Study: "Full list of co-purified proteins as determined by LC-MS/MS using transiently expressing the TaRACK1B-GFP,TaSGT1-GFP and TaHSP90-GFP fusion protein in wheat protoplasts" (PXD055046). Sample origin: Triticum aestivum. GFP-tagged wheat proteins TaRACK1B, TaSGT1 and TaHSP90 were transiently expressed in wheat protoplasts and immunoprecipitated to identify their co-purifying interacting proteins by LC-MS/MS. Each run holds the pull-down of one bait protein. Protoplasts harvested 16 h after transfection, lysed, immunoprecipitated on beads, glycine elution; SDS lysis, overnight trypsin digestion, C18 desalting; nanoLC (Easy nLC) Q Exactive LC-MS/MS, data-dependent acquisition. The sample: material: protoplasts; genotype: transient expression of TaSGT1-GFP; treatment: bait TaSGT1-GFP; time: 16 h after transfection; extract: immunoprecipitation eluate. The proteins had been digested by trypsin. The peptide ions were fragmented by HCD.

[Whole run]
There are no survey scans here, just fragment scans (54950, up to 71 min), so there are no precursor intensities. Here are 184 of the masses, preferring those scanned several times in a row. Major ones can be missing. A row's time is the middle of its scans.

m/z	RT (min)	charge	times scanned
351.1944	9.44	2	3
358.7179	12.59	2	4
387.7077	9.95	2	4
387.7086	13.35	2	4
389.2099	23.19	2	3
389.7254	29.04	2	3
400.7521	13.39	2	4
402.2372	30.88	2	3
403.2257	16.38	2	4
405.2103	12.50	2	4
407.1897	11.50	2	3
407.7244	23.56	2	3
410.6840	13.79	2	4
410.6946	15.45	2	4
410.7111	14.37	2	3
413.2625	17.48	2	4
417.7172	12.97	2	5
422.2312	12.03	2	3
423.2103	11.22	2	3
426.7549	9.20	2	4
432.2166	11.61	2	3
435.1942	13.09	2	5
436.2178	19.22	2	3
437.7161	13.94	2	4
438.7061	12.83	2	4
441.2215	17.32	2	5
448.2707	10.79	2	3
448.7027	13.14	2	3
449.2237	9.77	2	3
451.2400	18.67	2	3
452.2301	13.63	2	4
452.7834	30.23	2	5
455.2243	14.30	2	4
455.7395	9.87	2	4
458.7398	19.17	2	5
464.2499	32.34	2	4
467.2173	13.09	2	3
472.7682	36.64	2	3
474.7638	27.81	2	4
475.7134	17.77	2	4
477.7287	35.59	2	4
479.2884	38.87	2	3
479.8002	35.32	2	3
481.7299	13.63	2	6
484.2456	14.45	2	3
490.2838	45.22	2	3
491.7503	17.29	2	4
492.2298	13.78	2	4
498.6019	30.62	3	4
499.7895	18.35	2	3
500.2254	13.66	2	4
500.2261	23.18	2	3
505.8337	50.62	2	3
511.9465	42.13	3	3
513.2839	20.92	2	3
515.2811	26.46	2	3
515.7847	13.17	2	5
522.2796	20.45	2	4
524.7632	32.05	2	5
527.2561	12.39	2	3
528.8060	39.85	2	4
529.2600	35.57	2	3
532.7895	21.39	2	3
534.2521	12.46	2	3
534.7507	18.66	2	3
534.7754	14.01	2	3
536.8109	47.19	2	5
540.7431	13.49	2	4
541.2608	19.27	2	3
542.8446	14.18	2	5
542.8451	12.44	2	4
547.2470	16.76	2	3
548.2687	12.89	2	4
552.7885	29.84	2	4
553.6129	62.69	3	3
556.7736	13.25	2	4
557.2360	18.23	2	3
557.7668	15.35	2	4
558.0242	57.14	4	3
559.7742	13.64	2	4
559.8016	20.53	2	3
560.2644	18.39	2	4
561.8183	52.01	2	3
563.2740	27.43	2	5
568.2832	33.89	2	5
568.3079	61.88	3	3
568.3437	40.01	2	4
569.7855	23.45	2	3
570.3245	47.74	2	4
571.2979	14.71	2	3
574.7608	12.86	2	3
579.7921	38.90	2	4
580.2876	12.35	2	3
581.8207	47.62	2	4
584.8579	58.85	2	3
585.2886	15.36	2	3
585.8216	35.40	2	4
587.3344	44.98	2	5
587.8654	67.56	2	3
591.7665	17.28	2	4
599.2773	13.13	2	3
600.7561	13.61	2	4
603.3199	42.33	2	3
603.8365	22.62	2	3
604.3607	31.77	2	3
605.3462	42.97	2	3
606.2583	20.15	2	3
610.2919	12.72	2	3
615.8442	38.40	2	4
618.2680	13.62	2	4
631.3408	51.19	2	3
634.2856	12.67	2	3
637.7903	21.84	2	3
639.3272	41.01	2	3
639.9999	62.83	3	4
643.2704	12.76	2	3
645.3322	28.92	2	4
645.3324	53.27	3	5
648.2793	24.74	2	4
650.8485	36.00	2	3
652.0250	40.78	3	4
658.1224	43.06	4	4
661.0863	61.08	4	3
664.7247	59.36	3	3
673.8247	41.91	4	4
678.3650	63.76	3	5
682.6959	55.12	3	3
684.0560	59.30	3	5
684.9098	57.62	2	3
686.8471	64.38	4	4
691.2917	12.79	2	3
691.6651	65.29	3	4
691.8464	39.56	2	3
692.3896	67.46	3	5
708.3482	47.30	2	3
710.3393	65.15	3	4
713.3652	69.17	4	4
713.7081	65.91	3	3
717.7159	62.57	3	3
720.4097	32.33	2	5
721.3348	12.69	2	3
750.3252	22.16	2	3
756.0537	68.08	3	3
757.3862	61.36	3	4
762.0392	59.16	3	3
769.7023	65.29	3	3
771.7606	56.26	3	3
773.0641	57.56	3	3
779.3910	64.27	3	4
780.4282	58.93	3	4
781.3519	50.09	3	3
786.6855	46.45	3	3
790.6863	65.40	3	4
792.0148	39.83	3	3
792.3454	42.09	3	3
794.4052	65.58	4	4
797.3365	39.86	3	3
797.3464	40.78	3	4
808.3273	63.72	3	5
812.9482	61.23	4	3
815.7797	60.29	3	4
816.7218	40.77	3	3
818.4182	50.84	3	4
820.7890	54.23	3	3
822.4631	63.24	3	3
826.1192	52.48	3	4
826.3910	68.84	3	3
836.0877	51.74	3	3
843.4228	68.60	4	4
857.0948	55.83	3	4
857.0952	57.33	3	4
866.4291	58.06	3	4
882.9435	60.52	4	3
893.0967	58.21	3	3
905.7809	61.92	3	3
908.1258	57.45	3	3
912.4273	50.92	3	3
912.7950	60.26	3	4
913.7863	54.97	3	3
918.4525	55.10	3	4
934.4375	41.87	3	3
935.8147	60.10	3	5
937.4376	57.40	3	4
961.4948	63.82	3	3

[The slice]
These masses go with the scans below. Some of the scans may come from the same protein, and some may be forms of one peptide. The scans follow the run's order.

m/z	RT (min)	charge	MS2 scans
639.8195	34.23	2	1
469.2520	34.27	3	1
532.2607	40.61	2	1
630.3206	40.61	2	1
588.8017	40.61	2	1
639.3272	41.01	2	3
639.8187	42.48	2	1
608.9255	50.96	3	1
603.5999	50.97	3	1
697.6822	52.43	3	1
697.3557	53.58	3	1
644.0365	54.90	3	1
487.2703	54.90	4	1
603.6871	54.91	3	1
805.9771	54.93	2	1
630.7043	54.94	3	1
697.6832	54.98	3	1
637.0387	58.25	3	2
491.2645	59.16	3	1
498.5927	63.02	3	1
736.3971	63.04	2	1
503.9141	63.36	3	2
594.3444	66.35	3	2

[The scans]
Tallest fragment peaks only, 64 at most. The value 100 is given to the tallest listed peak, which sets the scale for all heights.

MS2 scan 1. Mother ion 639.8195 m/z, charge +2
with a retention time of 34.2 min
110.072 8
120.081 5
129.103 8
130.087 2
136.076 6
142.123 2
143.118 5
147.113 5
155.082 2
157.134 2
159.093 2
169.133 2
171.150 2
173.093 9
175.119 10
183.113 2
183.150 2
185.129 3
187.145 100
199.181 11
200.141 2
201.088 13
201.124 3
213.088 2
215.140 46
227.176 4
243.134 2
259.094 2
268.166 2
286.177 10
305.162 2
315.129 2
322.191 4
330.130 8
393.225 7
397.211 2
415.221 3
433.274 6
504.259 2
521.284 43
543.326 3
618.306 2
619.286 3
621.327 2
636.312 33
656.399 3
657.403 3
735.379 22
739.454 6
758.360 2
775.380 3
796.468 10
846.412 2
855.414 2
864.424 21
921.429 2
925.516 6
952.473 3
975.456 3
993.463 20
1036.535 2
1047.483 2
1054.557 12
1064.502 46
Leading candidate: TLAEEVN[+0.9840]QAFR - 99%
From: Glyceraldehyde-3-phosphate dehydrogenase (CFC21_024021, A0A9R1EV54)
Peaks accounted for: 187.145 is a2, 1064.502 is y9, 215.140 is b2, 521.284 is y4, 636.312 is y5, 735.379 is y6, 864.424 is y7, 993.463 is y8, 201.088 is internal AE, 175.119 is y1, 286.177 is b3, 173.093 is internal AE-CO, 330.130 is internal AEE, 393.225 is y3, 120.081 is Imm-F, 322.191 is y2, 619.286 is y5-NH3, 975.456 is y8-H2O, 185.129 is internal LA, 415.221 is b4, 1047.483 is y9-NH3, 157.134 is internal LA-CO, 397.211 is b4-H2O, 259.094 is internal EE, 504.259 is y4-NH3, 846.412 is y7-H2O, 268.166 is b3-H2O, 758.360 is b7, 315.129 is internal N[+0.9840]QA, 305.162 is y2-NH3

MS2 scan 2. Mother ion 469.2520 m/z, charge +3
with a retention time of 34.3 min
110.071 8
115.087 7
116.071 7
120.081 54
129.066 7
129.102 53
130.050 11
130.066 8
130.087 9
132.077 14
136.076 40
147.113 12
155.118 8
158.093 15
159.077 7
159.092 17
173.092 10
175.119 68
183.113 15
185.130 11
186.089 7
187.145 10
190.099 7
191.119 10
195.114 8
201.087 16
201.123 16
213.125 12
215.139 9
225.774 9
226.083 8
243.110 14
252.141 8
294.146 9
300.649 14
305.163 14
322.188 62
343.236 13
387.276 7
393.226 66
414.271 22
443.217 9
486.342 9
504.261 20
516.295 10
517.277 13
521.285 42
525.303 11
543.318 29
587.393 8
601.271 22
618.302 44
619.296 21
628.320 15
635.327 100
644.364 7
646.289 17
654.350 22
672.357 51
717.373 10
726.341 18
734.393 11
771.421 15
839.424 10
Relative to scan 1, the neutral mass is about 127.11 Da heavier. The peaks in common include that scan's y1, y2, y3 and y4.
Leading candidate: KTLAEEVNQAFR - 99%
From: Glyceraldehyde-3-phosphate dehydrogenase (CFC21_024021, A0A9R1EV54)
Peaks accounted for: 635.327 is y5, 175.119 is y1, 393.226 is y3, 322.188 is y2, 120.081 is Imm-F, 672.357 is b6, 618.302 is y5-NH3, 521.285 is y4, 543.318 is b5, 414.271 is b4, 654.350 is b6-H2O, 504.261 is y4-NH3, 201.087 is internal AE, 158.093 is y1-NH3, 771.421 is b7, 243.110 is internal NQ, 305.163 is y2-NH3, 343.236 is b3, 213.125 is b2-NH3, 525.303 is b5-H2O, 734.393 is y6, 185.130 is internal LA, 173.092 is internal AE-CO, 187.145 is internal TL-CO, 717.373 is y6-NH3, 443.217 is internal LAEE, 215.139 is internal TL, 644.364 is a6

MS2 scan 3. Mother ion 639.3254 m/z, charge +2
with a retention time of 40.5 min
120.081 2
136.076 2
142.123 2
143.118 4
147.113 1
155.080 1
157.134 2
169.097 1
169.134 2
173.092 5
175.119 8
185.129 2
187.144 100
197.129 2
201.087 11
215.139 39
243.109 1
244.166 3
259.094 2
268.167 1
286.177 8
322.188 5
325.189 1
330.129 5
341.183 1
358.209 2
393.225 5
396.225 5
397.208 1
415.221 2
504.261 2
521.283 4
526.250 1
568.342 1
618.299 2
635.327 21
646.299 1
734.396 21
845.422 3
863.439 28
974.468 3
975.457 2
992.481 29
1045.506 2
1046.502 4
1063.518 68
Against scan 1, the neutral mass is about 0.99 Da lighter. The peaks in common include that scan's b2, b3, b4, y1, y2, y3 and y4. Moved by the same mass: scan 1's y5 to 635.327, y6 to 734.396, y7 to 863.439, y8 to 992.481, y9 to 1063.518.
Leading candidate: TLAEEVNQAFR - 99%
From: Glyceraldehyde-3-phosphate dehydrogenase (CFC21_024021, A0A9R1EV54)
Peaks accounted for: 187.144 is a2, 1063.518 is y9, 215.139 is b2, 992.481 is y8, 863.439 is y7, 635.327 is y5, 734.396 is y6, 201.087 is internal AE, 286.177 is b3, 175.119 is y1, 393.225 is y3, 330.129 is internal AEE, 173.092 is internal AE-CO, 322.188 is y2, 521.283 is y4, 1046.502 is y9-NH3, 974.468 is y8-H2O, 845.422 is y7-H2O, 618.299 is y5-NH3, 975.457 is y8-NH3, 185.129 is internal LA, 120.081 is Imm-F, 415.221 is b4, 1045.506 is y9-H2O, 197.129 is b2-H2O, 157.134 is internal LA-CO, 504.261 is y4-NH3, 259.094 is internal EE, 526.250 is b5-H2O, 243.109 is internal NQ, 397.208 is b4-H2O, 268.167 is b3-H2O

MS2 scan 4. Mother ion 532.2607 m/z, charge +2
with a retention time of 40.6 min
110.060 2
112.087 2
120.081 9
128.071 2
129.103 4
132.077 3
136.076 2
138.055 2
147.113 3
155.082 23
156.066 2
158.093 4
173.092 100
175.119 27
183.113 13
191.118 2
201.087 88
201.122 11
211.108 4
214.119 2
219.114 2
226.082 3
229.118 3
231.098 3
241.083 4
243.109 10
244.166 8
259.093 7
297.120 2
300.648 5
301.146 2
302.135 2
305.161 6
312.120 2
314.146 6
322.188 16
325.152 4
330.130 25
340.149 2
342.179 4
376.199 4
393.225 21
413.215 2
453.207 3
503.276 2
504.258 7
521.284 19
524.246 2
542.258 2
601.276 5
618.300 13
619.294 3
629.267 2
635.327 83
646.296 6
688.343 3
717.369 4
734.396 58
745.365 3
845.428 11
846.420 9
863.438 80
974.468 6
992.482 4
Compared with scan 3, the neutral mass is about 214.13 Da lighter. Shared peaks include that scan's y1, y2, y3, y4, y5, y6, y7 and y8. Shifted by that mass: that scan's b4 to 201.087 (b2 here).
Leading candidate: AEEVNQAFR - 99%
From: Glyceraldehyde-3-phosphate dehydrogenase (CFC21_024021, A0A9R1EV54)
Peaks accounted for: 173.092 is a2, 201.087 is b2, 635.327 is y5, 863.438 is y7, 734.396 is y6, 175.119 is y1, 330.130 is b3, 393.225 is y3, 521.284 is y4, 322.188 is y2, 618.300 is y5-NH3, 201.122 is internal EV-CO, 845.428 is y7-H2O, 243.109 is internal NQ, 120.081 is Imm-F, 259.093 is internal EE, 504.258 is y4-NH3, 314.146 is internal NQA, 305.161 is y2-NH3, 974.468 is y8-H2O, 158.093 is y1-NH3, 992.482 is y8, 342.179 is internal VNQ, 241.083 is internal EE-H2O, 717.369 is y6-NH3, 211.108 is internal EV-H2O, 376.199 is y3-NH3, 231.098 is internal EE-CO, 229.118 is internal EV, 312.120 is b3-H2O, 191.118 is internal AF-CO, 219.114 is internal AF, 214.119 is internal VN, 503.276 is y4-H2O, 302.135 is a3, 413.215 is internal VNQA, 112.087 is Imm-R-NH3

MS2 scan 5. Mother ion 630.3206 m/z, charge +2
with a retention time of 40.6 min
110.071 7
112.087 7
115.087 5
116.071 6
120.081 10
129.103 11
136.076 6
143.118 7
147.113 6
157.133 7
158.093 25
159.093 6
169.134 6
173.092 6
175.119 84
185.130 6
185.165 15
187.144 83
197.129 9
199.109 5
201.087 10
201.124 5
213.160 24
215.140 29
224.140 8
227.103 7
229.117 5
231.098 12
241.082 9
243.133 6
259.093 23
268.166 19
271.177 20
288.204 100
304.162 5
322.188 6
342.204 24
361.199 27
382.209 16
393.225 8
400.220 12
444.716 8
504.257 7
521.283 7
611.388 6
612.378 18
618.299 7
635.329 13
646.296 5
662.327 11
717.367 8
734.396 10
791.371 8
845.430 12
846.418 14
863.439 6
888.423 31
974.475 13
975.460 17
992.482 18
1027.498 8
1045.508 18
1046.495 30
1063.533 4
Leading candidate: TLAE[-18.0106]EVNQAFR - 20% or TLAEE[-18.0106]VNQAFR - 10% or T[-18.0106]LAEEVNQAFR - 10%
The fragments leave the site open.
From: Glyceraldehyde-3-phosphate dehydrogenase (CFC21_024021, A0A9R1EV54), if the peptide is right
Peaks accounted for (best match): 175.119 is y1, 187.144 is a2, 215.140 is b2, 158.093 is y1-NH3, 268.166 is b3-H2O, 1045.508 is y9, 846.418 is y7-NH3, 974.475 is y8, 635.329 is y5, 845.430 is y7-H2O, 734.396 is y6, 120.081 is Imm-F, 197.129 is b2-H2O, 241.082 is internal E[-18.0106]E, 717.367 is y6-NH3, 393.225 is y3, 1027.498 is y9-H2O, 504.257 is y4-NH3, 618.299 is y5-NH3, 521.283 is y4, 112.087 is Imm-R-NH3, 157.133 is internal LA-CO, 322.188 is y2, 185.130 is internal LA, 863.439 is y7, 201.124 is internal EV-CO, 229.117 is internal EV

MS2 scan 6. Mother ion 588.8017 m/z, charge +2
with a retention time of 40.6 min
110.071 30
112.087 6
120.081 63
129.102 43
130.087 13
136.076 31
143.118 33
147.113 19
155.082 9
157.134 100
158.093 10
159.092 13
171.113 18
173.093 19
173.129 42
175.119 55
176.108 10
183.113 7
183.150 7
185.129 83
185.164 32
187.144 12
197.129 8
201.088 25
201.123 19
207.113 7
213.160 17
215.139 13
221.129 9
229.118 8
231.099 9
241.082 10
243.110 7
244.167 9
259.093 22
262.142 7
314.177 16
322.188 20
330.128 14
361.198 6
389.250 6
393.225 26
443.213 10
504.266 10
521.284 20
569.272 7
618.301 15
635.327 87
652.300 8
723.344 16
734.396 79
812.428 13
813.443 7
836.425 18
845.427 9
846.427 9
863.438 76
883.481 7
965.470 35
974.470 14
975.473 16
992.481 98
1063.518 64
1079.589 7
Compared with scan 3, the neutral mass is about 101.05 Da lighter. Shared peaks include that scan's y2, y3, y4, y5, y6, y7, y8 and y9. Moved by the same mass: scan 3's b3 to 185.129 (b2 here).
Leading candidate: LAEEVNQAFR - 99%
From: Glyceraldehyde-3-phosphate dehydrogenase (CFC21_024021, A0A9R1EV54)
Peaks accounted for: 157.134 is a2, 992.481 is y8, 635.327 is y5, 185.129 is b2, 734.396 is y6, 863.438 is y7, 1063.518 is y9, 120.081 is Imm-F, 175.119 is y1, 393.225 is y3, 201.088 is internal AE, 259.093 is internal EE, 521.284 is y4, 322.188 is y2, 201.123 is internal EV-CO, 173.093 is internal AE-CO, 975.473 is y8-H2O isotope, 618.301 is y5-NH3, 974.470 is y8-H2O, 330.128 is internal AEE, 241.082 is internal EE-H2O, 443.213 is b4, 158.093 is y1-NH3, 231.099 is internal EE-CO, 846.427 is y7-H2O isotope, 845.427 is y7-H2O, 229.118 is internal EV, 243.110 is internal NQ, 112.087 is Imm-R-NH3

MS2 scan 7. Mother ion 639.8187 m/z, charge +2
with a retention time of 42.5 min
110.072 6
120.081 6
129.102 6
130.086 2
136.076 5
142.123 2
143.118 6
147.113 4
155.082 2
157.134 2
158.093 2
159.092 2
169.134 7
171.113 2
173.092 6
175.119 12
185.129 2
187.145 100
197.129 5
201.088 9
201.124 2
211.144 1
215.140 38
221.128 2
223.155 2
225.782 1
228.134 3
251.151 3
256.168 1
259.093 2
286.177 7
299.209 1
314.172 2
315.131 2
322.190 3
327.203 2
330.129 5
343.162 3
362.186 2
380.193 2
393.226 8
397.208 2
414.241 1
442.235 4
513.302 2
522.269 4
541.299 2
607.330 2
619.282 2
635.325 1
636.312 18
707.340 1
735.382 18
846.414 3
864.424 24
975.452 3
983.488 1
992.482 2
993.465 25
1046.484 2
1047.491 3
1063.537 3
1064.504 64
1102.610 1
Same precursor as scan 1, but 8 min later. A modification may sit on another residue here, which would move the fragments between the two sites. Shared peaks include that scan's y1, y2, y3, y5, y6, y7, y8 and y9.
Leading candidate: TLAEEVNQ[+0.9840]AFR - 95%
From: Glyceraldehyde-3-phosphate dehydrogenase (CFC21_024021, A0A9R1EV54)
Peaks accounted for: 187.145 is a2, 1064.504 is y9, 215.140 is b2, 993.465 is y8, 864.424 is y7, 735.382 is y6, 636.312 is y5, 175.119 is y1, 201.088 is internal AE, 393.226 is y3, 286.177 is b3, 173.092 is internal AE-CO, 120.081 is Imm-F, 197.129 is b2-H2O, 330.129 is internal AEE, 522.269 is y4, 975.452 is y8-H2O, 322.190 is y2, 343.162 is internal EVN, 846.414 is y7-H2O, 185.129 is internal LA, 619.282 is y5-NH3, 157.134 is internal LA-CO, 158.093 is y1-NH3, 314.172 is internal LAE, 1046.484 is y9-H2O, 315.131 is internal NQ[+0.9840]A, 397.208 is b4-H2O, 259.093 is internal EE

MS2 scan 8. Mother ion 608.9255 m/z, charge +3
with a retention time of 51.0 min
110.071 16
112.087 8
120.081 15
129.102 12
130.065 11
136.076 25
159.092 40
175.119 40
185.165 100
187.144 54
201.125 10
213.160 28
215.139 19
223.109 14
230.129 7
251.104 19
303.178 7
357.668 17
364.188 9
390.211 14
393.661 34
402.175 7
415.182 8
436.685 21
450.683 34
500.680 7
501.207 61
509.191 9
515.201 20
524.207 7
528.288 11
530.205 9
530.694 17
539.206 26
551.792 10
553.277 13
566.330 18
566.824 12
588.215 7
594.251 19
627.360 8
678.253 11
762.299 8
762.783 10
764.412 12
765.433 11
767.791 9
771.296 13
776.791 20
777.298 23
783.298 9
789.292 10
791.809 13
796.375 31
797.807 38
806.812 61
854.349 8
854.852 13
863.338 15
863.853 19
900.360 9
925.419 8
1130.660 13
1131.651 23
Leading candidate: VIAWYDNEWGYSQR with a calcium ion in place of two protons (+37.947 Da); the site is not settled - 90%
From: Glyceraldehyde-3-phosphate dehydrogenase (CFC21_024021, A0A9R1EV54)
Peaks accounted for: 185.165 is a2, 806.812 is y12++, 159.092 is Imm-W, 175.119 is y1, 797.807 is y12-H2O++, 796.375 is y6, 213.160 is b2, 136.076 is Imm-Y, 251.104 is internal YS, 223.109 is internal YS-CO, 390.211 is y3, 553.277 is y4, 854.852 is y13-H2O++ isotope, 771.296 is y11++, 678.253 is y10++, 762.783 is y11-NH3++, 900.360 is b7, 854.349 is y13-H2O++, 925.419 is y7, 112.087 is Imm-R-NH3, 303.178 is y2

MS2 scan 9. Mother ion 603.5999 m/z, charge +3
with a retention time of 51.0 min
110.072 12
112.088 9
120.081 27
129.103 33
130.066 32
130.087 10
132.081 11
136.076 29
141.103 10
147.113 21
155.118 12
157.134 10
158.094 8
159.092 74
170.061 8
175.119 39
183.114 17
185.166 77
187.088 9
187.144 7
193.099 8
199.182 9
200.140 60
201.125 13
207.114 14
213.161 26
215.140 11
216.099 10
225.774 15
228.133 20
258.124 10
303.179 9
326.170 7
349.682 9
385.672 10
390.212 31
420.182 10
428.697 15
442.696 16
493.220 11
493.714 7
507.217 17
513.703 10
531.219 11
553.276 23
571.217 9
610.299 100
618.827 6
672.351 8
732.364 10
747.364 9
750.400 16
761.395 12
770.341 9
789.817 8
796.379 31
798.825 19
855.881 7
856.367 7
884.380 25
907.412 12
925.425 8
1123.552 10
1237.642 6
Compared with scan 8, the neutral mass is about 15.98 Da lighter. The peaks in common include scan 8's b2, y1, y2, y3, y4, y6 and y7. Moved by the same mass, divided by the ion's charge: scan 8's y12++ to 798.825.
Leading candidate: VIAWYDNEWGYSQR, carrying a sodium ion in place of a proton (+21.982 Da) at an undetermined site - 90%
From: Glyceraldehyde-3-phosphate dehydrogenase (CFC21_024021, A0A9R1EV54)
Peaks accounted for: 610.299 is y5, 185.166 is a2, 159.092 is Imm-W, 175.119 is y1, 796.379 is y6, 390.212 is y3, 136.076 is Imm-Y, 213.161 is b2, 553.276 is y4, 798.825 is y12++, 907.412 is y7-H2O, 258.124 is internal AW, 216.099 is internal SQ, 112.088 is Imm-R-NH3, 303.179 is y2, 158.094 is y1-NH3, 925.425 is y7

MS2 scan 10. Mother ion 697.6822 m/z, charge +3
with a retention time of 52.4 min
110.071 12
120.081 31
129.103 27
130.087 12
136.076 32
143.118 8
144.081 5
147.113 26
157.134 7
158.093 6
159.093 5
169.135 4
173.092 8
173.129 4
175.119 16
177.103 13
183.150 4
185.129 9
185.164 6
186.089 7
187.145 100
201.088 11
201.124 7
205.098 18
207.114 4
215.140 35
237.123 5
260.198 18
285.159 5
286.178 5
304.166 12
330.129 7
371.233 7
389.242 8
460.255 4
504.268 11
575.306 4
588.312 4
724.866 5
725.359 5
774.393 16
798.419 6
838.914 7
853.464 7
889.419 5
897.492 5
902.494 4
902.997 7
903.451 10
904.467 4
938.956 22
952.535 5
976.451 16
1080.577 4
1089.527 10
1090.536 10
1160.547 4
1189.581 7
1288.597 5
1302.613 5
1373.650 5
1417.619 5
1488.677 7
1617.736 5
Leading candidate: TLAEEVNQAFRDAAAN[+0.9840]ELK - 99%
From: Glyceraldehyde-3-phosphate dehydrogenase (CFC21_024021, A0A9R1EV54)
Peaks accounted for: 187.145 is a2, 215.140 is b2, 120.081 is Imm-F, 129.103 is y1-H2O, 147.113 is y1, 938.956 is y17++, 260.198 is y2, 774.393 is y14++, 130.087 is y1-NH3, 201.088 is internal AE, 504.268 is y4, 903.451 is y16++, 185.129 is internal LA, 389.242 is y3, 173.092 is internal AE-CO, 157.134 is internal LA-CO, 838.914 is y15++, 330.129 is internal AEE, 371.233 is y3-H2O, 1189.581 is y11-NH3, 724.866 is y13++, 286.178 is b3, 575.306 is y5

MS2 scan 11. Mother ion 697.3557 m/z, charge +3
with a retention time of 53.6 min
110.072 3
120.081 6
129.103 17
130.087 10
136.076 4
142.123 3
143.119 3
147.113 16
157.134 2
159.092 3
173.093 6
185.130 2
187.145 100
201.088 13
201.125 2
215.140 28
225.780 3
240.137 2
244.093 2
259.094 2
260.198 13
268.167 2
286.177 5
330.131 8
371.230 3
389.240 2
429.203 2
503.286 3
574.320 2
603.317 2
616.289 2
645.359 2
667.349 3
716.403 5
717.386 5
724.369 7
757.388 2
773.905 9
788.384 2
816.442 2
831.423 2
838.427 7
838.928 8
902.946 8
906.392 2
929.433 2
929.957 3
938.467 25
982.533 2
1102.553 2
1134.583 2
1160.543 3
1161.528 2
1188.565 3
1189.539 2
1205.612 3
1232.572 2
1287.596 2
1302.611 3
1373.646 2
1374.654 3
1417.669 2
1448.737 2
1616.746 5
Compared with scan 10, this peptide measures about 0.98 Da lighter. Shared peaks include that scan's b2, b3, y1, y2 and y3. Moved by the same mass, divided by the ion's charge: scan 10's y4 to 503.286, y5 to 574.320, y13++ to 724.369, y14++ to 773.905, y15++ to 838.427.
Leading candidate: TLAEEVNQAFRDAAANELK - 99%
From: Glyceraldehyde-3-phosphate dehydrogenase (CFC21_024021, A0A9R1EV54)
Peaks accounted for: 187.145 is a2, 215.140 is b2, 938.467 is y17++, 129.103 is y1-H2O, 147.113 is y1, 201.088 is internal AE, 260.198 is y2, 130.087 is y1-NH3, 773.905 is y14++, 838.928 is y15++ isotope, 902.946 is y16++, 330.131 is internal AEE, 838.427 is y15++, 724.369 is y13++, 173.093 is internal AE-CO, 120.081 is Imm-F, 716.403 is y7, 286.177 is b3, 929.957 is y17-NH3++, 503.286 is y4, 371.230 is y3-H2O, 667.349 is y12++, 259.094 is internal EE, 574.320 is y5, 244.093 is internal NE, 603.317 is y11++, 389.240 is y3, 185.130 is internal LA, 645.359 is y6, 831.423 is y8, 157.134 is internal LA-CO, 268.167 is b3-H2O

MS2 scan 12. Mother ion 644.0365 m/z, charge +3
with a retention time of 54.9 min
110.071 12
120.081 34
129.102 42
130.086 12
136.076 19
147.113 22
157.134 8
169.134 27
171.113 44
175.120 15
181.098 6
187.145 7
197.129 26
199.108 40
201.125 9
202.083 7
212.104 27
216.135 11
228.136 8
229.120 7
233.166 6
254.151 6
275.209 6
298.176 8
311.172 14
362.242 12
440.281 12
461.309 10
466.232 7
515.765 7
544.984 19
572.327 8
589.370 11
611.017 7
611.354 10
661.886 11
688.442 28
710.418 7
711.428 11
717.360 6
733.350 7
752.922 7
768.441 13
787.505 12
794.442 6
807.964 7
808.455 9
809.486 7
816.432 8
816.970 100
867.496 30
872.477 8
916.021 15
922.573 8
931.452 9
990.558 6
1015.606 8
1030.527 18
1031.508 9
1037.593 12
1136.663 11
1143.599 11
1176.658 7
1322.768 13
Leading candidate: VPTPNVSVVDLVVQVSKK with a sodium ion in place of a proton (+21.982 Da); the site is not settled - 90%
From: Glyceraldehyde-3-phosphate dehydrogenase (CFC21_024021, A0A9R1EV54)
Peaks accounted for: 816.970 is y15++, 171.113 is internal PT-CO, 129.102 is y1-H2O, 199.108 is internal PT, 867.496 is y16++, 688.442 is y6, 169.134 is a2, 212.104 is internal PN, 197.129 is b2, 147.113 is y1, 544.984 is y15+++, 1030.527 is b10, 916.021 is y17++, 311.172 is internal PNV, 768.441 is y14++, 1322.768 is y12, 130.086 is y1-NH3, 787.505 is y7, 1037.593 is y9, 362.242 is y3, 1143.599 is b11, 589.370 is y5, 661.886 is y12++, 216.135 is internal SK, 1136.663 is y10, 711.428 is y13++, 461.309 is y4, 611.354 is y17+++ isotope, 808.455 is y15-NH3++, 298.176 is b3, 228.136 is internal VQ, 611.017 is y17+++, 807.964 is y15-H2O++, 181.098 is internal PT-H2O, 275.209 is y2, 794.442 is b8

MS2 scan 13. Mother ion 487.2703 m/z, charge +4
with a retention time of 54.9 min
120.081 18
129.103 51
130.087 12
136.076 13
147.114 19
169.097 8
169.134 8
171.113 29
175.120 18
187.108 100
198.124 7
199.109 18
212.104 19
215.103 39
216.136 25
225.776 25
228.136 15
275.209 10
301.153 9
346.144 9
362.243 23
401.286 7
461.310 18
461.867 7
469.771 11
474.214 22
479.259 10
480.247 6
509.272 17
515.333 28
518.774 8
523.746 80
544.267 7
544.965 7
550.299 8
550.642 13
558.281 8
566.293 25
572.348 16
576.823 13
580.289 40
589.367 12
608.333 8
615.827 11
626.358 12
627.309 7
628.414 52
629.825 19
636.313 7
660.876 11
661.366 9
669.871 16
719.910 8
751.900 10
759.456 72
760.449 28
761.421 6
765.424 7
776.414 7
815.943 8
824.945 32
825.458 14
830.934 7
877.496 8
Leading candidate: no peptide assigned

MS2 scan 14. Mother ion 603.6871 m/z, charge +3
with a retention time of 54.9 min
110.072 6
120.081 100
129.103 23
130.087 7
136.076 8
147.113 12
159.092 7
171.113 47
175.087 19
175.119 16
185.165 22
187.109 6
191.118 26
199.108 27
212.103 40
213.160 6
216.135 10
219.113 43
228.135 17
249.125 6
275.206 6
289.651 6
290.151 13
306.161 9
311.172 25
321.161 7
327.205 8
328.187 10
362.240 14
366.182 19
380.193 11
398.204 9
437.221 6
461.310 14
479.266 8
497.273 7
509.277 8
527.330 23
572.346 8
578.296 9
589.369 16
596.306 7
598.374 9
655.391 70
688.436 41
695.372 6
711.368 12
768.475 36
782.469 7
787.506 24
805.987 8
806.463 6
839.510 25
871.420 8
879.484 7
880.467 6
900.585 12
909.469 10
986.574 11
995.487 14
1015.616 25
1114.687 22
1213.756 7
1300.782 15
Relative to scan 12, the neutral mass is about 121.05 Da lighter. Shared peaks include that scan's y1, y2, y3, y4, y5, y6 and y7. Shifted by that mass: scan 12's b10 to 909.469 (b9 here), y10 to 1015.616 (y9 here).
Leading candidate: PTPNVSVVDLVVQVSKK - 99%
From: Glyceraldehyde-3-phosphate dehydrogenase (CFC21_024021, A0A9R1EV54)
Peaks accounted for: 171.113 is a2, 688.436 is y6, 199.108 is b2, 1015.616 is y9, 311.172 is internal PNV, 787.506 is y7, 129.103 is y1-H2O, 1114.687 is y10, 589.369 is y5, 1300.782 is y12, 461.310 is y4, 362.240 is y3, 900.585 is y8, 147.113 is y1, 909.469 is b9, 328.187 is internal VDL, 598.374 is y11-H2O++, 398.204 is internal PNVS, 578.296 is b6-H2O, 509.277 is b5, 805.987 is y15++, 327.205 is internal VVQ, 572.346 is y5-NH3, 1213.756 is y11, 497.273 is internal PNVSV, 130.087 is y1-NH3, 596.306 is b6, 275.206 is y2, 695.372 is b7

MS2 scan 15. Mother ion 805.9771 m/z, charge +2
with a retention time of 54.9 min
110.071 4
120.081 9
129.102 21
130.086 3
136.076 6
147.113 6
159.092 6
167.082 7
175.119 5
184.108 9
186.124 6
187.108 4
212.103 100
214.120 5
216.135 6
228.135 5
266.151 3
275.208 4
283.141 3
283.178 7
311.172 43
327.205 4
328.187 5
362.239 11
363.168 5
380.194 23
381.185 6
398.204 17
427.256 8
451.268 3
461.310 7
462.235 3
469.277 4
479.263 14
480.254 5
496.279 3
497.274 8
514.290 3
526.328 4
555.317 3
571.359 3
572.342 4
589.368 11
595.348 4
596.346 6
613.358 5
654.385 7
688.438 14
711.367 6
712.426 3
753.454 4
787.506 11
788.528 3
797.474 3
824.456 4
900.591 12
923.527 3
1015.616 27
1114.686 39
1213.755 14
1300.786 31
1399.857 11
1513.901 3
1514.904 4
Against scan 14, this peptide measures about 198.10 Da lighter. Recurring here: scan 14's y5, y6, y7, y8, y9, y10, y11 and y12. Moved by the same mass: that scan's b5 to 311.172 (b3 here), b6 to 398.204 (b4 here), b7 to 497.274 (b5 here), b9 to 711.367 (b7 here).
Leading candidate: PNVSVVDLVVQVSKK - 99%
From: Glyceraldehyde-3-phosphate dehydrogenase (CFC21_024021, A0A9R1EV54)
Peaks accounted for: 212.103 is b2, 311.172 is b3, 1114.686 is y10, 1300.786 is y12, 1015.616 is y9, 380.194 is b4-H2O, 129.102 is y1-H2O, 398.204 is b4, 1213.755 is y11, 688.438 is y6, 479.263 is b5-H2O, 900.591 is y8, 787.506 is y7, 1399.857 is y13, 589.368 is y5, 362.239 is y3, 184.108 is a2, 427.256 is internal VVDL, 497.274 is b5, 283.178 is a3, 461.310 is y4, 216.135 is internal SK, 147.113 is y1, 186.124 is internal NV-CO, 596.346 is b6, 711.367 is b7, 228.135 is internal VQ, 328.187 is internal VDL, 214.120 is internal NV, 327.205 is internal VVQ, 824.456 is b8, 275.208 is y2, 572.342 is y5-NH3, 1514.904 is y14 isotope, 187.108 is internal VS, 469.277 is a5, 130.086 is y1-NH3, 923.527 is b9, 1513.901 is y14, 797.474 is precursor-NH3++, 571.359 is y5-H2O

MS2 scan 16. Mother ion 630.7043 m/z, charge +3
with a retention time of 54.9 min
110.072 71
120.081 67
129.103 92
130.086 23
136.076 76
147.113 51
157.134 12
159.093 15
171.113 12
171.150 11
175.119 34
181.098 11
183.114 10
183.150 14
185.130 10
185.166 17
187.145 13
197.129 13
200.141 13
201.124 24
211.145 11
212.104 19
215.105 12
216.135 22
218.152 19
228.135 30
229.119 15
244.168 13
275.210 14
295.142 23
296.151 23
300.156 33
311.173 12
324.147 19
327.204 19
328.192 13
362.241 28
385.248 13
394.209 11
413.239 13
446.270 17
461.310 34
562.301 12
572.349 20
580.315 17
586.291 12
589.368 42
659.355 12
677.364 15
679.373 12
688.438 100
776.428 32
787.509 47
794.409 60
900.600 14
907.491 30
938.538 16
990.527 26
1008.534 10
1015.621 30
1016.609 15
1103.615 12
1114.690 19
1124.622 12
Leading candidate: VPT[-18.0106]PNVSVVDLVVQVSKK - 50% or VPTPNVS[-18.0106]VVDLVVQVSKK - 40%
The fragments leave the site open.
From: Glyceraldehyde-3-phosphate dehydrogenase (CFC21_024021, A0A9R1EV54)
Peaks accounted for (best match): 688.438 is y6, 129.103 is y1-H2O, 147.113 is y1, 787.509 is y7, 589.368 is y5, 461.310 is y4, 776.428 is b8, 1015.621 is y9, 362.241 is y3, 990.527 is b10, 295.142 is internal T[-18.0106]PN, 130.086 is y1-NH3, 572.349 is y5-NH3, 327.204 is internal VVQ, 1114.690 is y10, 677.364 is b7, 275.210 is y2, 900.600 is y8, 197.129 is b2, 385.248 is y7-H2O++, 1103.615 is b11, 311.173 is internal PNV, 659.355 is b7-H2O, 394.209 is internal T[-18.0106]PNV

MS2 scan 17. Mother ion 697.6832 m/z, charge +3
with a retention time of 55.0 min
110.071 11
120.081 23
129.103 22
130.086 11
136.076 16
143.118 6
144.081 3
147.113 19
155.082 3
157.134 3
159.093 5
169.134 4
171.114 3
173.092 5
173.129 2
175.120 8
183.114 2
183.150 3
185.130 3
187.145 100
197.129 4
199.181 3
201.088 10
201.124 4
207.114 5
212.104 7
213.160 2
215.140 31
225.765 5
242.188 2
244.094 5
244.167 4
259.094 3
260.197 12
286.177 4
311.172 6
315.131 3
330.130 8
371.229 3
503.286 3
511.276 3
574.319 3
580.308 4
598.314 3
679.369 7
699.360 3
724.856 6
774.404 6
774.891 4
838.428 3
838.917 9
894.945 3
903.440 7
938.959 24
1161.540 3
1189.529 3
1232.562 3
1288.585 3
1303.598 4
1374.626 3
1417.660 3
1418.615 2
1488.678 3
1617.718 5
The same precursor as scan 10, but 3 min later. A modification may sit on another residue here, which would move the fragments between the two sites. Recurring here: that scan's b3, y1, y2, y13++, y14++, y15++, y16++ and y17++.
Leading candidate: TLAEEVN[+0.9840]QAFRDAAANELK - 60% or TLAEEVNQ[+0.9840]AFRDAAANELK - 30%
The fragments leave the site open.
From: Glyceraldehyde-3-phosphate dehydrogenase (CFC21_024021, A0A9R1EV54)
Peaks accounted for (best match): 187.145 is a2, 215.140 is b2, 938.959 is y17++, 120.081 is Imm-F, 129.103 is y1-H2O, 147.113 is y1, 260.197 is y2, 130.086 is y1-NH3, 201.088 is internal AE, 838.917 is y15++, 330.130 is internal AEE, 903.440 is y16++, 774.404 is y14++, 724.856 is y13++, 173.092 is internal AE-CO, 244.094 is internal N[+0.9840]Q, 197.129 is b2-H2O, 286.177 is b3, 157.134 is internal LA-CO, 259.094 is internal EE, 574.319 is y5, 185.130 is internal LA, 371.229 is y3-H2O, 315.131 is internal N[+0.9840]QA, 503.286 is y4, 242.188 is y2-H2O

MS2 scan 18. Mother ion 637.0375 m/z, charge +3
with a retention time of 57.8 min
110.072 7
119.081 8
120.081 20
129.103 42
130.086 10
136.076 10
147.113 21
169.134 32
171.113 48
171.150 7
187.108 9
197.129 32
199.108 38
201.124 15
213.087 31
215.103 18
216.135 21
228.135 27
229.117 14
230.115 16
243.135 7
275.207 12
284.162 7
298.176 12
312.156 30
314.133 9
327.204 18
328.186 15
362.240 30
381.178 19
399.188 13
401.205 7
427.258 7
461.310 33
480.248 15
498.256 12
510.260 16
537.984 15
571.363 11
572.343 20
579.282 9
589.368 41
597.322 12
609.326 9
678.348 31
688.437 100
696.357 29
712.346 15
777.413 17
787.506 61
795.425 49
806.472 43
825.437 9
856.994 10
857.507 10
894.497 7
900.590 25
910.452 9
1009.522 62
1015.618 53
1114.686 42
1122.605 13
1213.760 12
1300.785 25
Relative to scan 12, the neutral mass is about 21.00 Da lighter. Shared peaks include that scan's b3, y1, y2, y3, y4, y5, y6 and y7. Shifted by that mass, divided by the ion's charge: that scan's b10 to 1009.522, b11 to 1122.605, y15++ to 806.472, y15+++ to 537.984, y16++ to 856.994.
Leading candidate: VPTPN[+0.9840]VSVVDLVVQVSKK - 85% or PVTPN[+0.9840]VSVVDLVVQVSKK - 10%
These differ by one swap of neighbours.
From: Glyceraldehyde-3-phosphate dehydrogenase (CFC21_024021, A0A9R1EV54)
Peaks accounted for (best match): 688.437 is y6, 1009.522 is b10, 787.506 is y7, 1015.618 is y9, 795.425 is b8, 171.113 is internal PT-CO, 806.472 is y15++, 129.103 is y1-H2O, 1114.686 is y10, 589.368 is y5, 199.108 is internal PT, 461.310 is y4, 169.134 is a2, 197.129 is b2, 213.087 is internal PN[+0.9840], 678.348 is b7-H2O, 362.240 is y3, 312.156 is internal PN[+0.9840]V, 696.357 is b7, 228.135 is internal VQ, 1300.785 is y12, 900.590 is y8, 216.135 is internal SK, 147.113 is y1, 572.343 is y5-NH3, 215.103 is internal N[+0.9840]V, 327.204 is internal VVQ, 777.413 is b8-H2O, 510.260 is b5, 201.124 is internal DL-CO, 537.984 is y15+++, 328.186 is internal VDL, 229.117 is internal DL, 1122.605 is b11, 399.188 is internal PN[+0.9840]VS, 597.322 is internal PN[+0.9840]VSVV, 298.176 is b3, 498.256 is internal PN[+0.9840]VSV, 275.207 is y2, 1213.760 is y11, 571.363 is y5-H2O, 130.086 is y1-NH3, 856.994 is y16++, 609.326 is b6, 187.108 is internal VS, 314.133 is internal TPN[+0.9840], 894.497 is b9, 427.258 is internal VVDL, 401.205 is internal N[+0.9840]VSV

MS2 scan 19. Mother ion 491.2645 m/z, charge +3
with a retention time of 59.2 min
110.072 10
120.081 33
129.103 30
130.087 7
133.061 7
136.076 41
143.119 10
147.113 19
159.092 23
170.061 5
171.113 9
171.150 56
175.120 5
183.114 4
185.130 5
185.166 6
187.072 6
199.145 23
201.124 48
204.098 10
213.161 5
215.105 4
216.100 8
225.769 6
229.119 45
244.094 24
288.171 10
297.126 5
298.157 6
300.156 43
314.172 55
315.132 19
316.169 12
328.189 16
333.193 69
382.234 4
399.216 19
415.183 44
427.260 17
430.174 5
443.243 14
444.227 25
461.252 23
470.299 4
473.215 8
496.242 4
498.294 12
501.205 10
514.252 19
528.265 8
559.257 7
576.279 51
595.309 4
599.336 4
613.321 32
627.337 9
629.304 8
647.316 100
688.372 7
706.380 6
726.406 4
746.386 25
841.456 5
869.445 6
Leading candidate: VVDLADIVADQWK - 99%
From: Glyceraldehyde-3-phosphate dehydrogenase (CFC21_024021, A0A9R1EV54) (or a close relative)
Peaks accounted for: 647.316 is y5, 333.193 is y2, 171.150 is a2, 314.172 is b3, 576.279 is y4, 201.124 is internal DL-CO, 229.119 is internal DL, 415.183 is internal DLAD, 300.156 is internal DLA, 613.321 is b6, 129.103 is y1-H2O, 444.227 is y3-NH3, 746.386 is y6, 244.094 is internal DQ, 461.252 is y3, 159.092 is Imm-W, 199.145 is b2, 315.132 is internal ADQ, 147.113 is y1, 427.260 is b4, 328.189 is internal VDL, 443.243 is y3-H2O, 498.294 is b5, 316.169 is y2-NH3, 143.119 is internal VA-CO, 171.113 is internal VA, 629.304 is y5-H2O, 216.100 is internal DQ-CO, 130.087 is y1-NH3, 559.257 is y4-NH3, 185.166 is internal IV-CO, 187.072 is internal AD, 213.161 is internal IV, 430.174 is internal DQW, 841.456 is y7-H2O, 185.130 is internal LA, 726.406 is b7, 215.105 is internal VD, 595.309 is b6-H2O, 470.299 is a5

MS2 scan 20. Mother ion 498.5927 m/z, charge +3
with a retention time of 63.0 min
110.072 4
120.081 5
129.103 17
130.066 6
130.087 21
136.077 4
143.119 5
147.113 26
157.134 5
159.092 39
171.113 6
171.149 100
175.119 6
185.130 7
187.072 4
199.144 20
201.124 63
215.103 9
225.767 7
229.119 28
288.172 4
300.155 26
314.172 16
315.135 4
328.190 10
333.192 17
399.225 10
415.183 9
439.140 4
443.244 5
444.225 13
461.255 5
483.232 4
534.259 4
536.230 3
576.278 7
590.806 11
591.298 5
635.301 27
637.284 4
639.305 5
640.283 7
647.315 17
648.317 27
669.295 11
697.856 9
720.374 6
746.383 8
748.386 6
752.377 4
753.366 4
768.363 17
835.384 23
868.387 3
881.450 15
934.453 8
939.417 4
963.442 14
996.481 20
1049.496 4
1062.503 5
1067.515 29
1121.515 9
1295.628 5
Against scan 19, this peptide measures about 21.98 Da heavier. Shared peaks include that scan's b2, b3, y1, y2, y3, y4, y5 and y6. Shifted by that mass: that scan's b6 to 635.301, b7 to 748.386.
Leading candidate: VVDLADIVADQWK, carrying a sodium ion in place of a proton (+21.982 Da) at an undetermined site - 90%
From: Glyceraldehyde-3-phosphate dehydrogenase (CFC21_024021, A0A9R1EV54) (or a close relative)
Peaks accounted for: 171.149 is a2, 201.124 is internal DL-CO, 159.092 is Imm-W, 1067.515 is y9, 229.119 is internal DL, 635.301 is b6, 648.317 is y11++, 300.155 is internal DLA, 147.113 is y1, 130.087 is y1-NH3, 996.481 is y8, 199.144 is b2, 333.192 is y2, 647.315 is y5, 129.103 is y1-H2O, 314.172 is b3, 444.225 is y3-NH3, 590.806 is y10++, 399.225 is internal VDLA, 328.190 is internal VDL, 215.103 is internal VD, 697.856 is y12++, 746.383 is y6, 576.278 is y4, 185.130 is internal LA, 171.113 is internal VA, 748.386 is b7, 157.134 is internal LA-CO, 143.119 is internal VA-CO, 461.255 is y3, 443.244 is y3-H2O, 639.305 is y11-H2O++, 1295.628 is y11, 534.259 is y9++, 187.072 is internal AD, 1049.496 is y9-H2O

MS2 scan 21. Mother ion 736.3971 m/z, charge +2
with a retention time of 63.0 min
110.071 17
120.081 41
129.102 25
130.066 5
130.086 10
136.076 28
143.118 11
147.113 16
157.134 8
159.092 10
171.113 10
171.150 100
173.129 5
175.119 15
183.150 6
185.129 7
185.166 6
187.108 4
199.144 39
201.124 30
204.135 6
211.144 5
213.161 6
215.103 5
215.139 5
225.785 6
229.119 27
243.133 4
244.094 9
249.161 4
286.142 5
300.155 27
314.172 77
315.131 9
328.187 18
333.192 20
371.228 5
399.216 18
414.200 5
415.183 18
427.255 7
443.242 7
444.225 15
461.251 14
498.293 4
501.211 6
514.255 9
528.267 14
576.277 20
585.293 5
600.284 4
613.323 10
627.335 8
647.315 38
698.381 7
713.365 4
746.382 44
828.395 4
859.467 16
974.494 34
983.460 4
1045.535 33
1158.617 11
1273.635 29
The same neutral mass as scan 19, in a different charge state, but 4 min later. Recurring here: that scan's b5, b6, y1, y2, y3, y4, y5 and y6.
Leading candidate: VVDLADIVADQWK - 90%
From: Glyceraldehyde-3-phosphate dehydrogenase (CFC21_024021, A0A9R1EV54) (or a close relative)
Peaks accounted for: 171.150 is a2, 314.172 is b3, 746.382 is y6, 199.144 is b2, 647.315 is y5, 974.494 is y8, 1045.535 is y9, 201.124 is internal DL-CO, 1273.635 is y11, 229.119 is internal DL, 300.155 is internal DLA, 129.102 is y1-H2O, 333.192 is y2, 576.277 is y4, 328.187 is internal VDL, 415.183 is internal DLAD, 147.113 is y1, 859.467 is y7, 444.225 is y3-NH3, 461.251 is y3, 143.118 is internal VA-CO, 1158.617 is y10, 130.086 is y1-NH3, 159.092 is Imm-W, 171.113 is internal VA, 613.323 is b6, 315.131 is internal ADQ, 244.094 is internal DQ, 157.134 is internal LA-CO, 427.255 is b4, 443.242 is y3-H2O, 185.129 is internal LA, 185.166 is internal IV-CO, 501.211 is internal ADQW, 213.161 is internal IV, 414.200 is internal VADQ, 286.142 is internal VAD, 215.103 is internal VD, 498.293 is b5, 187.108 is internal VD-CO

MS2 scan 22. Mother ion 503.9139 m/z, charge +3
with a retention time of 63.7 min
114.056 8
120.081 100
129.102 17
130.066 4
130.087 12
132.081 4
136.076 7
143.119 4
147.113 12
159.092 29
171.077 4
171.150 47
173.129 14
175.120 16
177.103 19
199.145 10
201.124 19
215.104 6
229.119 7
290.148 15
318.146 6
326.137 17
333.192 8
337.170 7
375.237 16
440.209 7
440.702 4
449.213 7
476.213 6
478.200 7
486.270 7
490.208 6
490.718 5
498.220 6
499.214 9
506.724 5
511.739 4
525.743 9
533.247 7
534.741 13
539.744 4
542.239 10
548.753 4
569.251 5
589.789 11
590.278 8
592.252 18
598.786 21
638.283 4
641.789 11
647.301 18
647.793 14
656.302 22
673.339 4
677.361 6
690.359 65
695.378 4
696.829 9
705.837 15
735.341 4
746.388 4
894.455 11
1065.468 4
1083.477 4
Against scan 21, the neutral mass is about 37.94 Da heavier. Recurring here: that scan's b2, y1 and y2. Shifted by that mass: that scan's y9 to 1083.477.
Leading candidate: VVDLADIVADQWK plus a calcium ion in place of two protons (+37.947 Da), site not determined - 90%
From: Glyceraldehyde-3-phosphate dehydrogenase (CFC21_024021, A0A9R1EV54) (or a close relative)
Peaks accounted for: 171.150 is a2, 159.092 is Imm-W, 656.302 is y11++, 598.786 is y10++, 647.301 is y11-H2O++, 129.102 is y1-H2O, 705.837 is y12++, 647.793 is y11-NH3++, 147.113 is y1, 130.087 is y1-NH3, 589.789 is y10-H2O++, 199.145 is b2, 542.239 is y9++, 696.829 is y12-H2O++, 590.278 is y10-NH3++, 333.192 is y2, 440.209 is y7-H2O++, 449.213 is y7++, 506.724 is y8++, 440.702 is y7-NH3++, 1083.477 is y9, 1065.468 is y9-H2O

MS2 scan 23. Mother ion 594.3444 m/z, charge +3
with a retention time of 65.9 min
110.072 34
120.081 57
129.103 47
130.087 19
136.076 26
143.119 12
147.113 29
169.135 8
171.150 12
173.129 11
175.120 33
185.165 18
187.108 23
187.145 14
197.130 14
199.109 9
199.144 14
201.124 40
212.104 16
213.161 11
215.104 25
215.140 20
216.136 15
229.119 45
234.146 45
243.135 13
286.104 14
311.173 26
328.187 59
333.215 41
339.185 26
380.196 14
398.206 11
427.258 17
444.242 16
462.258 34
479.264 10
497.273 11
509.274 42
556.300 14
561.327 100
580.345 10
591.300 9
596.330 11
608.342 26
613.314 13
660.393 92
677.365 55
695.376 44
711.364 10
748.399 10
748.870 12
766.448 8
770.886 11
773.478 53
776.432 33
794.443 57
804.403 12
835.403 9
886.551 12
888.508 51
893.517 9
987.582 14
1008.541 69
Relative to scan 12, this peptide measures about 149.08 Da lighter. Recurring here: that scan's b2, b8 and y1. Moved by the same mass: scan 12's y9 to 888.508 (y8 here), y10 to 987.582 (y9 here).
Leading candidate: VPTPNVSVVDLVVQ[+0.9840]VSK - 90%
From: Glyceraldehyde-3-phosphate dehydrogenase (CFC21_024021, A0A9R1EV54)
Peaks accounted for: 561.327 is y5, 660.393 is y6, 1008.541 is b10, 328.187 is internal VDL, 794.443 is b8, 677.365 is b7-H2O, 773.478 is y7, 888.508 is y8, 129.103 is y1-H2O, 229.119 is internal DL, 234.146 is y2, 695.376 is b7, 509.274 is b5, 333.215 is y3, 201.124 is internal DL-CO, 462.258 is y4, 776.432 is b8-H2O, 147.113 is y1, 311.173 is internal PNV, 608.342 is b6, 215.104 is internal VD, 187.108 is internal VS, 130.087 is y1-NH3, 185.165 is internal LV-CO, 427.258 is internal VVDL, 444.242 is y4-H2O, 212.104 is internal PN, 216.136 is y2-H2O, 199.144 is internal VV, 987.582 is y9, 197.130 is b2, 171.150 is internal VV-CO, 398.206 is internal PNVS, 213.161 is internal LV, 497.273 is internal PNVSV, 580.345 is a6, 893.517 is b9, 199.109 is internal PT, 169.135 is a2, 766.448 is a8

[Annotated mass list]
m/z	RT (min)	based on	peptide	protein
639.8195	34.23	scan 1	TLAEEVN[+0.9840]QAFR	Glyceraldehyde-3-phosphate dehydrogenase (A0A9R1EV54)
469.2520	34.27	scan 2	KTLAEEVNQAFR	Glyceraldehyde-3-phosphate dehydrogenase (A0A9R1EV54)
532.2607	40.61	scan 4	AEEVNQAFR	Glyceraldehyde-3-phosphate dehydrogenase (A0A9R1EV54)
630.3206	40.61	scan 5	TLAE[-18.0106]EVNQAFR (only a guess)	Glyceraldehyde-3-phosphate dehydrogenase (A0A9R1EV54), if the peptide is right
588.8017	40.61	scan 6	LAEEVNQAFR	Glyceraldehyde-3-phosphate dehydrogenase (A0A9R1EV54)
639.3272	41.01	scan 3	TLAEEVNQAFR	Glyceraldehyde-3-phosphate dehydrogenase (A0A9R1EV54)
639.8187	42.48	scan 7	TLAEEVNQ[+0.9840]AFR	Glyceraldehyde-3-phosphate dehydrogenase (A0A9R1EV54)
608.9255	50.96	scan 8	VIAWYDNEWGYSQR + a calcium ion in place of two protons (+37.947 Da) (site open)	Glyceraldehyde-3-phosphate dehydrogenase (A0A9R1EV54)
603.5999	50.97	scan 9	VIAWYDNEWGYSQR with a sodium ion in place of a proton (+21.982 Da); the site is not settled	Glyceraldehyde-3-phosphate dehydrogenase (A0A9R1EV54)
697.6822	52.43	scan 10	TLAEEVNQAFRDAAAN[+0.9840]ELK	Glyceraldehyde-3-phosphate dehydrogenase (A0A9R1EV54)
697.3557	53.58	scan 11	TLAEEVNQAFRDAAANELK	Glyceraldehyde-3-phosphate dehydrogenase (A0A9R1EV54)
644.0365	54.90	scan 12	VPTPNVSVVDLVVQVSKK and a sodium ion in place of a proton (+21.982 Da), position not fixed by the fragments	Glyceraldehyde-3-phosphate dehydrogenase (A0A9R1EV54)
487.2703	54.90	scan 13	unassigned	-
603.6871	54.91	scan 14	PTPNVSVVDLVVQVSKK	Glyceraldehyde-3-phosphate dehydrogenase (A0A9R1EV54)
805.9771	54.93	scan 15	PNVSVVDLVVQVSKK	Glyceraldehyde-3-phosphate dehydrogenase (A0A9R1EV54)
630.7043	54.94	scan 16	VPT[-18.0106]PNVSVVDLVVQVSKK (site uncertain)	Glyceraldehyde-3-phosphate dehydrogenase (A0A9R1EV54)
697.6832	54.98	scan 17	TLAEEVN[+0.9840]QAFRDAAANELK (site uncertain)	Glyceraldehyde-3-phosphate dehydrogenase (A0A9R1EV54)
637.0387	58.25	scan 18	VPTPN[+0.9840]VSVVDLVVQVSKK	Glyceraldehyde-3-phosphate dehydrogenase (A0A9R1EV54)
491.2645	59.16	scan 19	VVDLADIVADQWK	Glyceraldehyde-3-phosphate dehydrogenase (A0A9R1EV54) (or a close relative)
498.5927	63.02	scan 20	VVDLADIVADQWK and a sodium ion in place of a proton (+21.982 Da), position not fixed by the fragments	Glyceraldehyde-3-phosphate dehydrogenase (A0A9R1EV54) (or a close relative)
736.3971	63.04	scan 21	VVDLADIVADQWK	Glyceraldehyde-3-phosphate dehydrogenase (A0A9R1EV54) (or a close relative)
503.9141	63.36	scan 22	VVDLADIVADQWK with a calcium ion in place of two protons (+37.947 Da) (unlocalised)	Glyceraldehyde-3-phosphate dehydrogenase (A0A9R1EV54) (or a close relative)
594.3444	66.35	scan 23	VPTPNVSVVDLVVQ[+0.9840]VSK	Glyceraldehyde-3-phosphate dehydrogenase (A0A9R1EV54)

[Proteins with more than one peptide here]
- Scans 1, 2, 3, 4, 6, 7, 8, 9, 10, 11, 12, 14, 15, 16, 17, 18, 19, 20, 21, 22 and 23: 11 peptides of Glyceraldehyde-3-phosphate dehydrogenase (CFC21_024021, A0A9R1EV54). These scans cover residues 300-336 and 375-401 of its 401 residues. 1 of the peptides could also come from a close relative. Scan 5 may belong here too.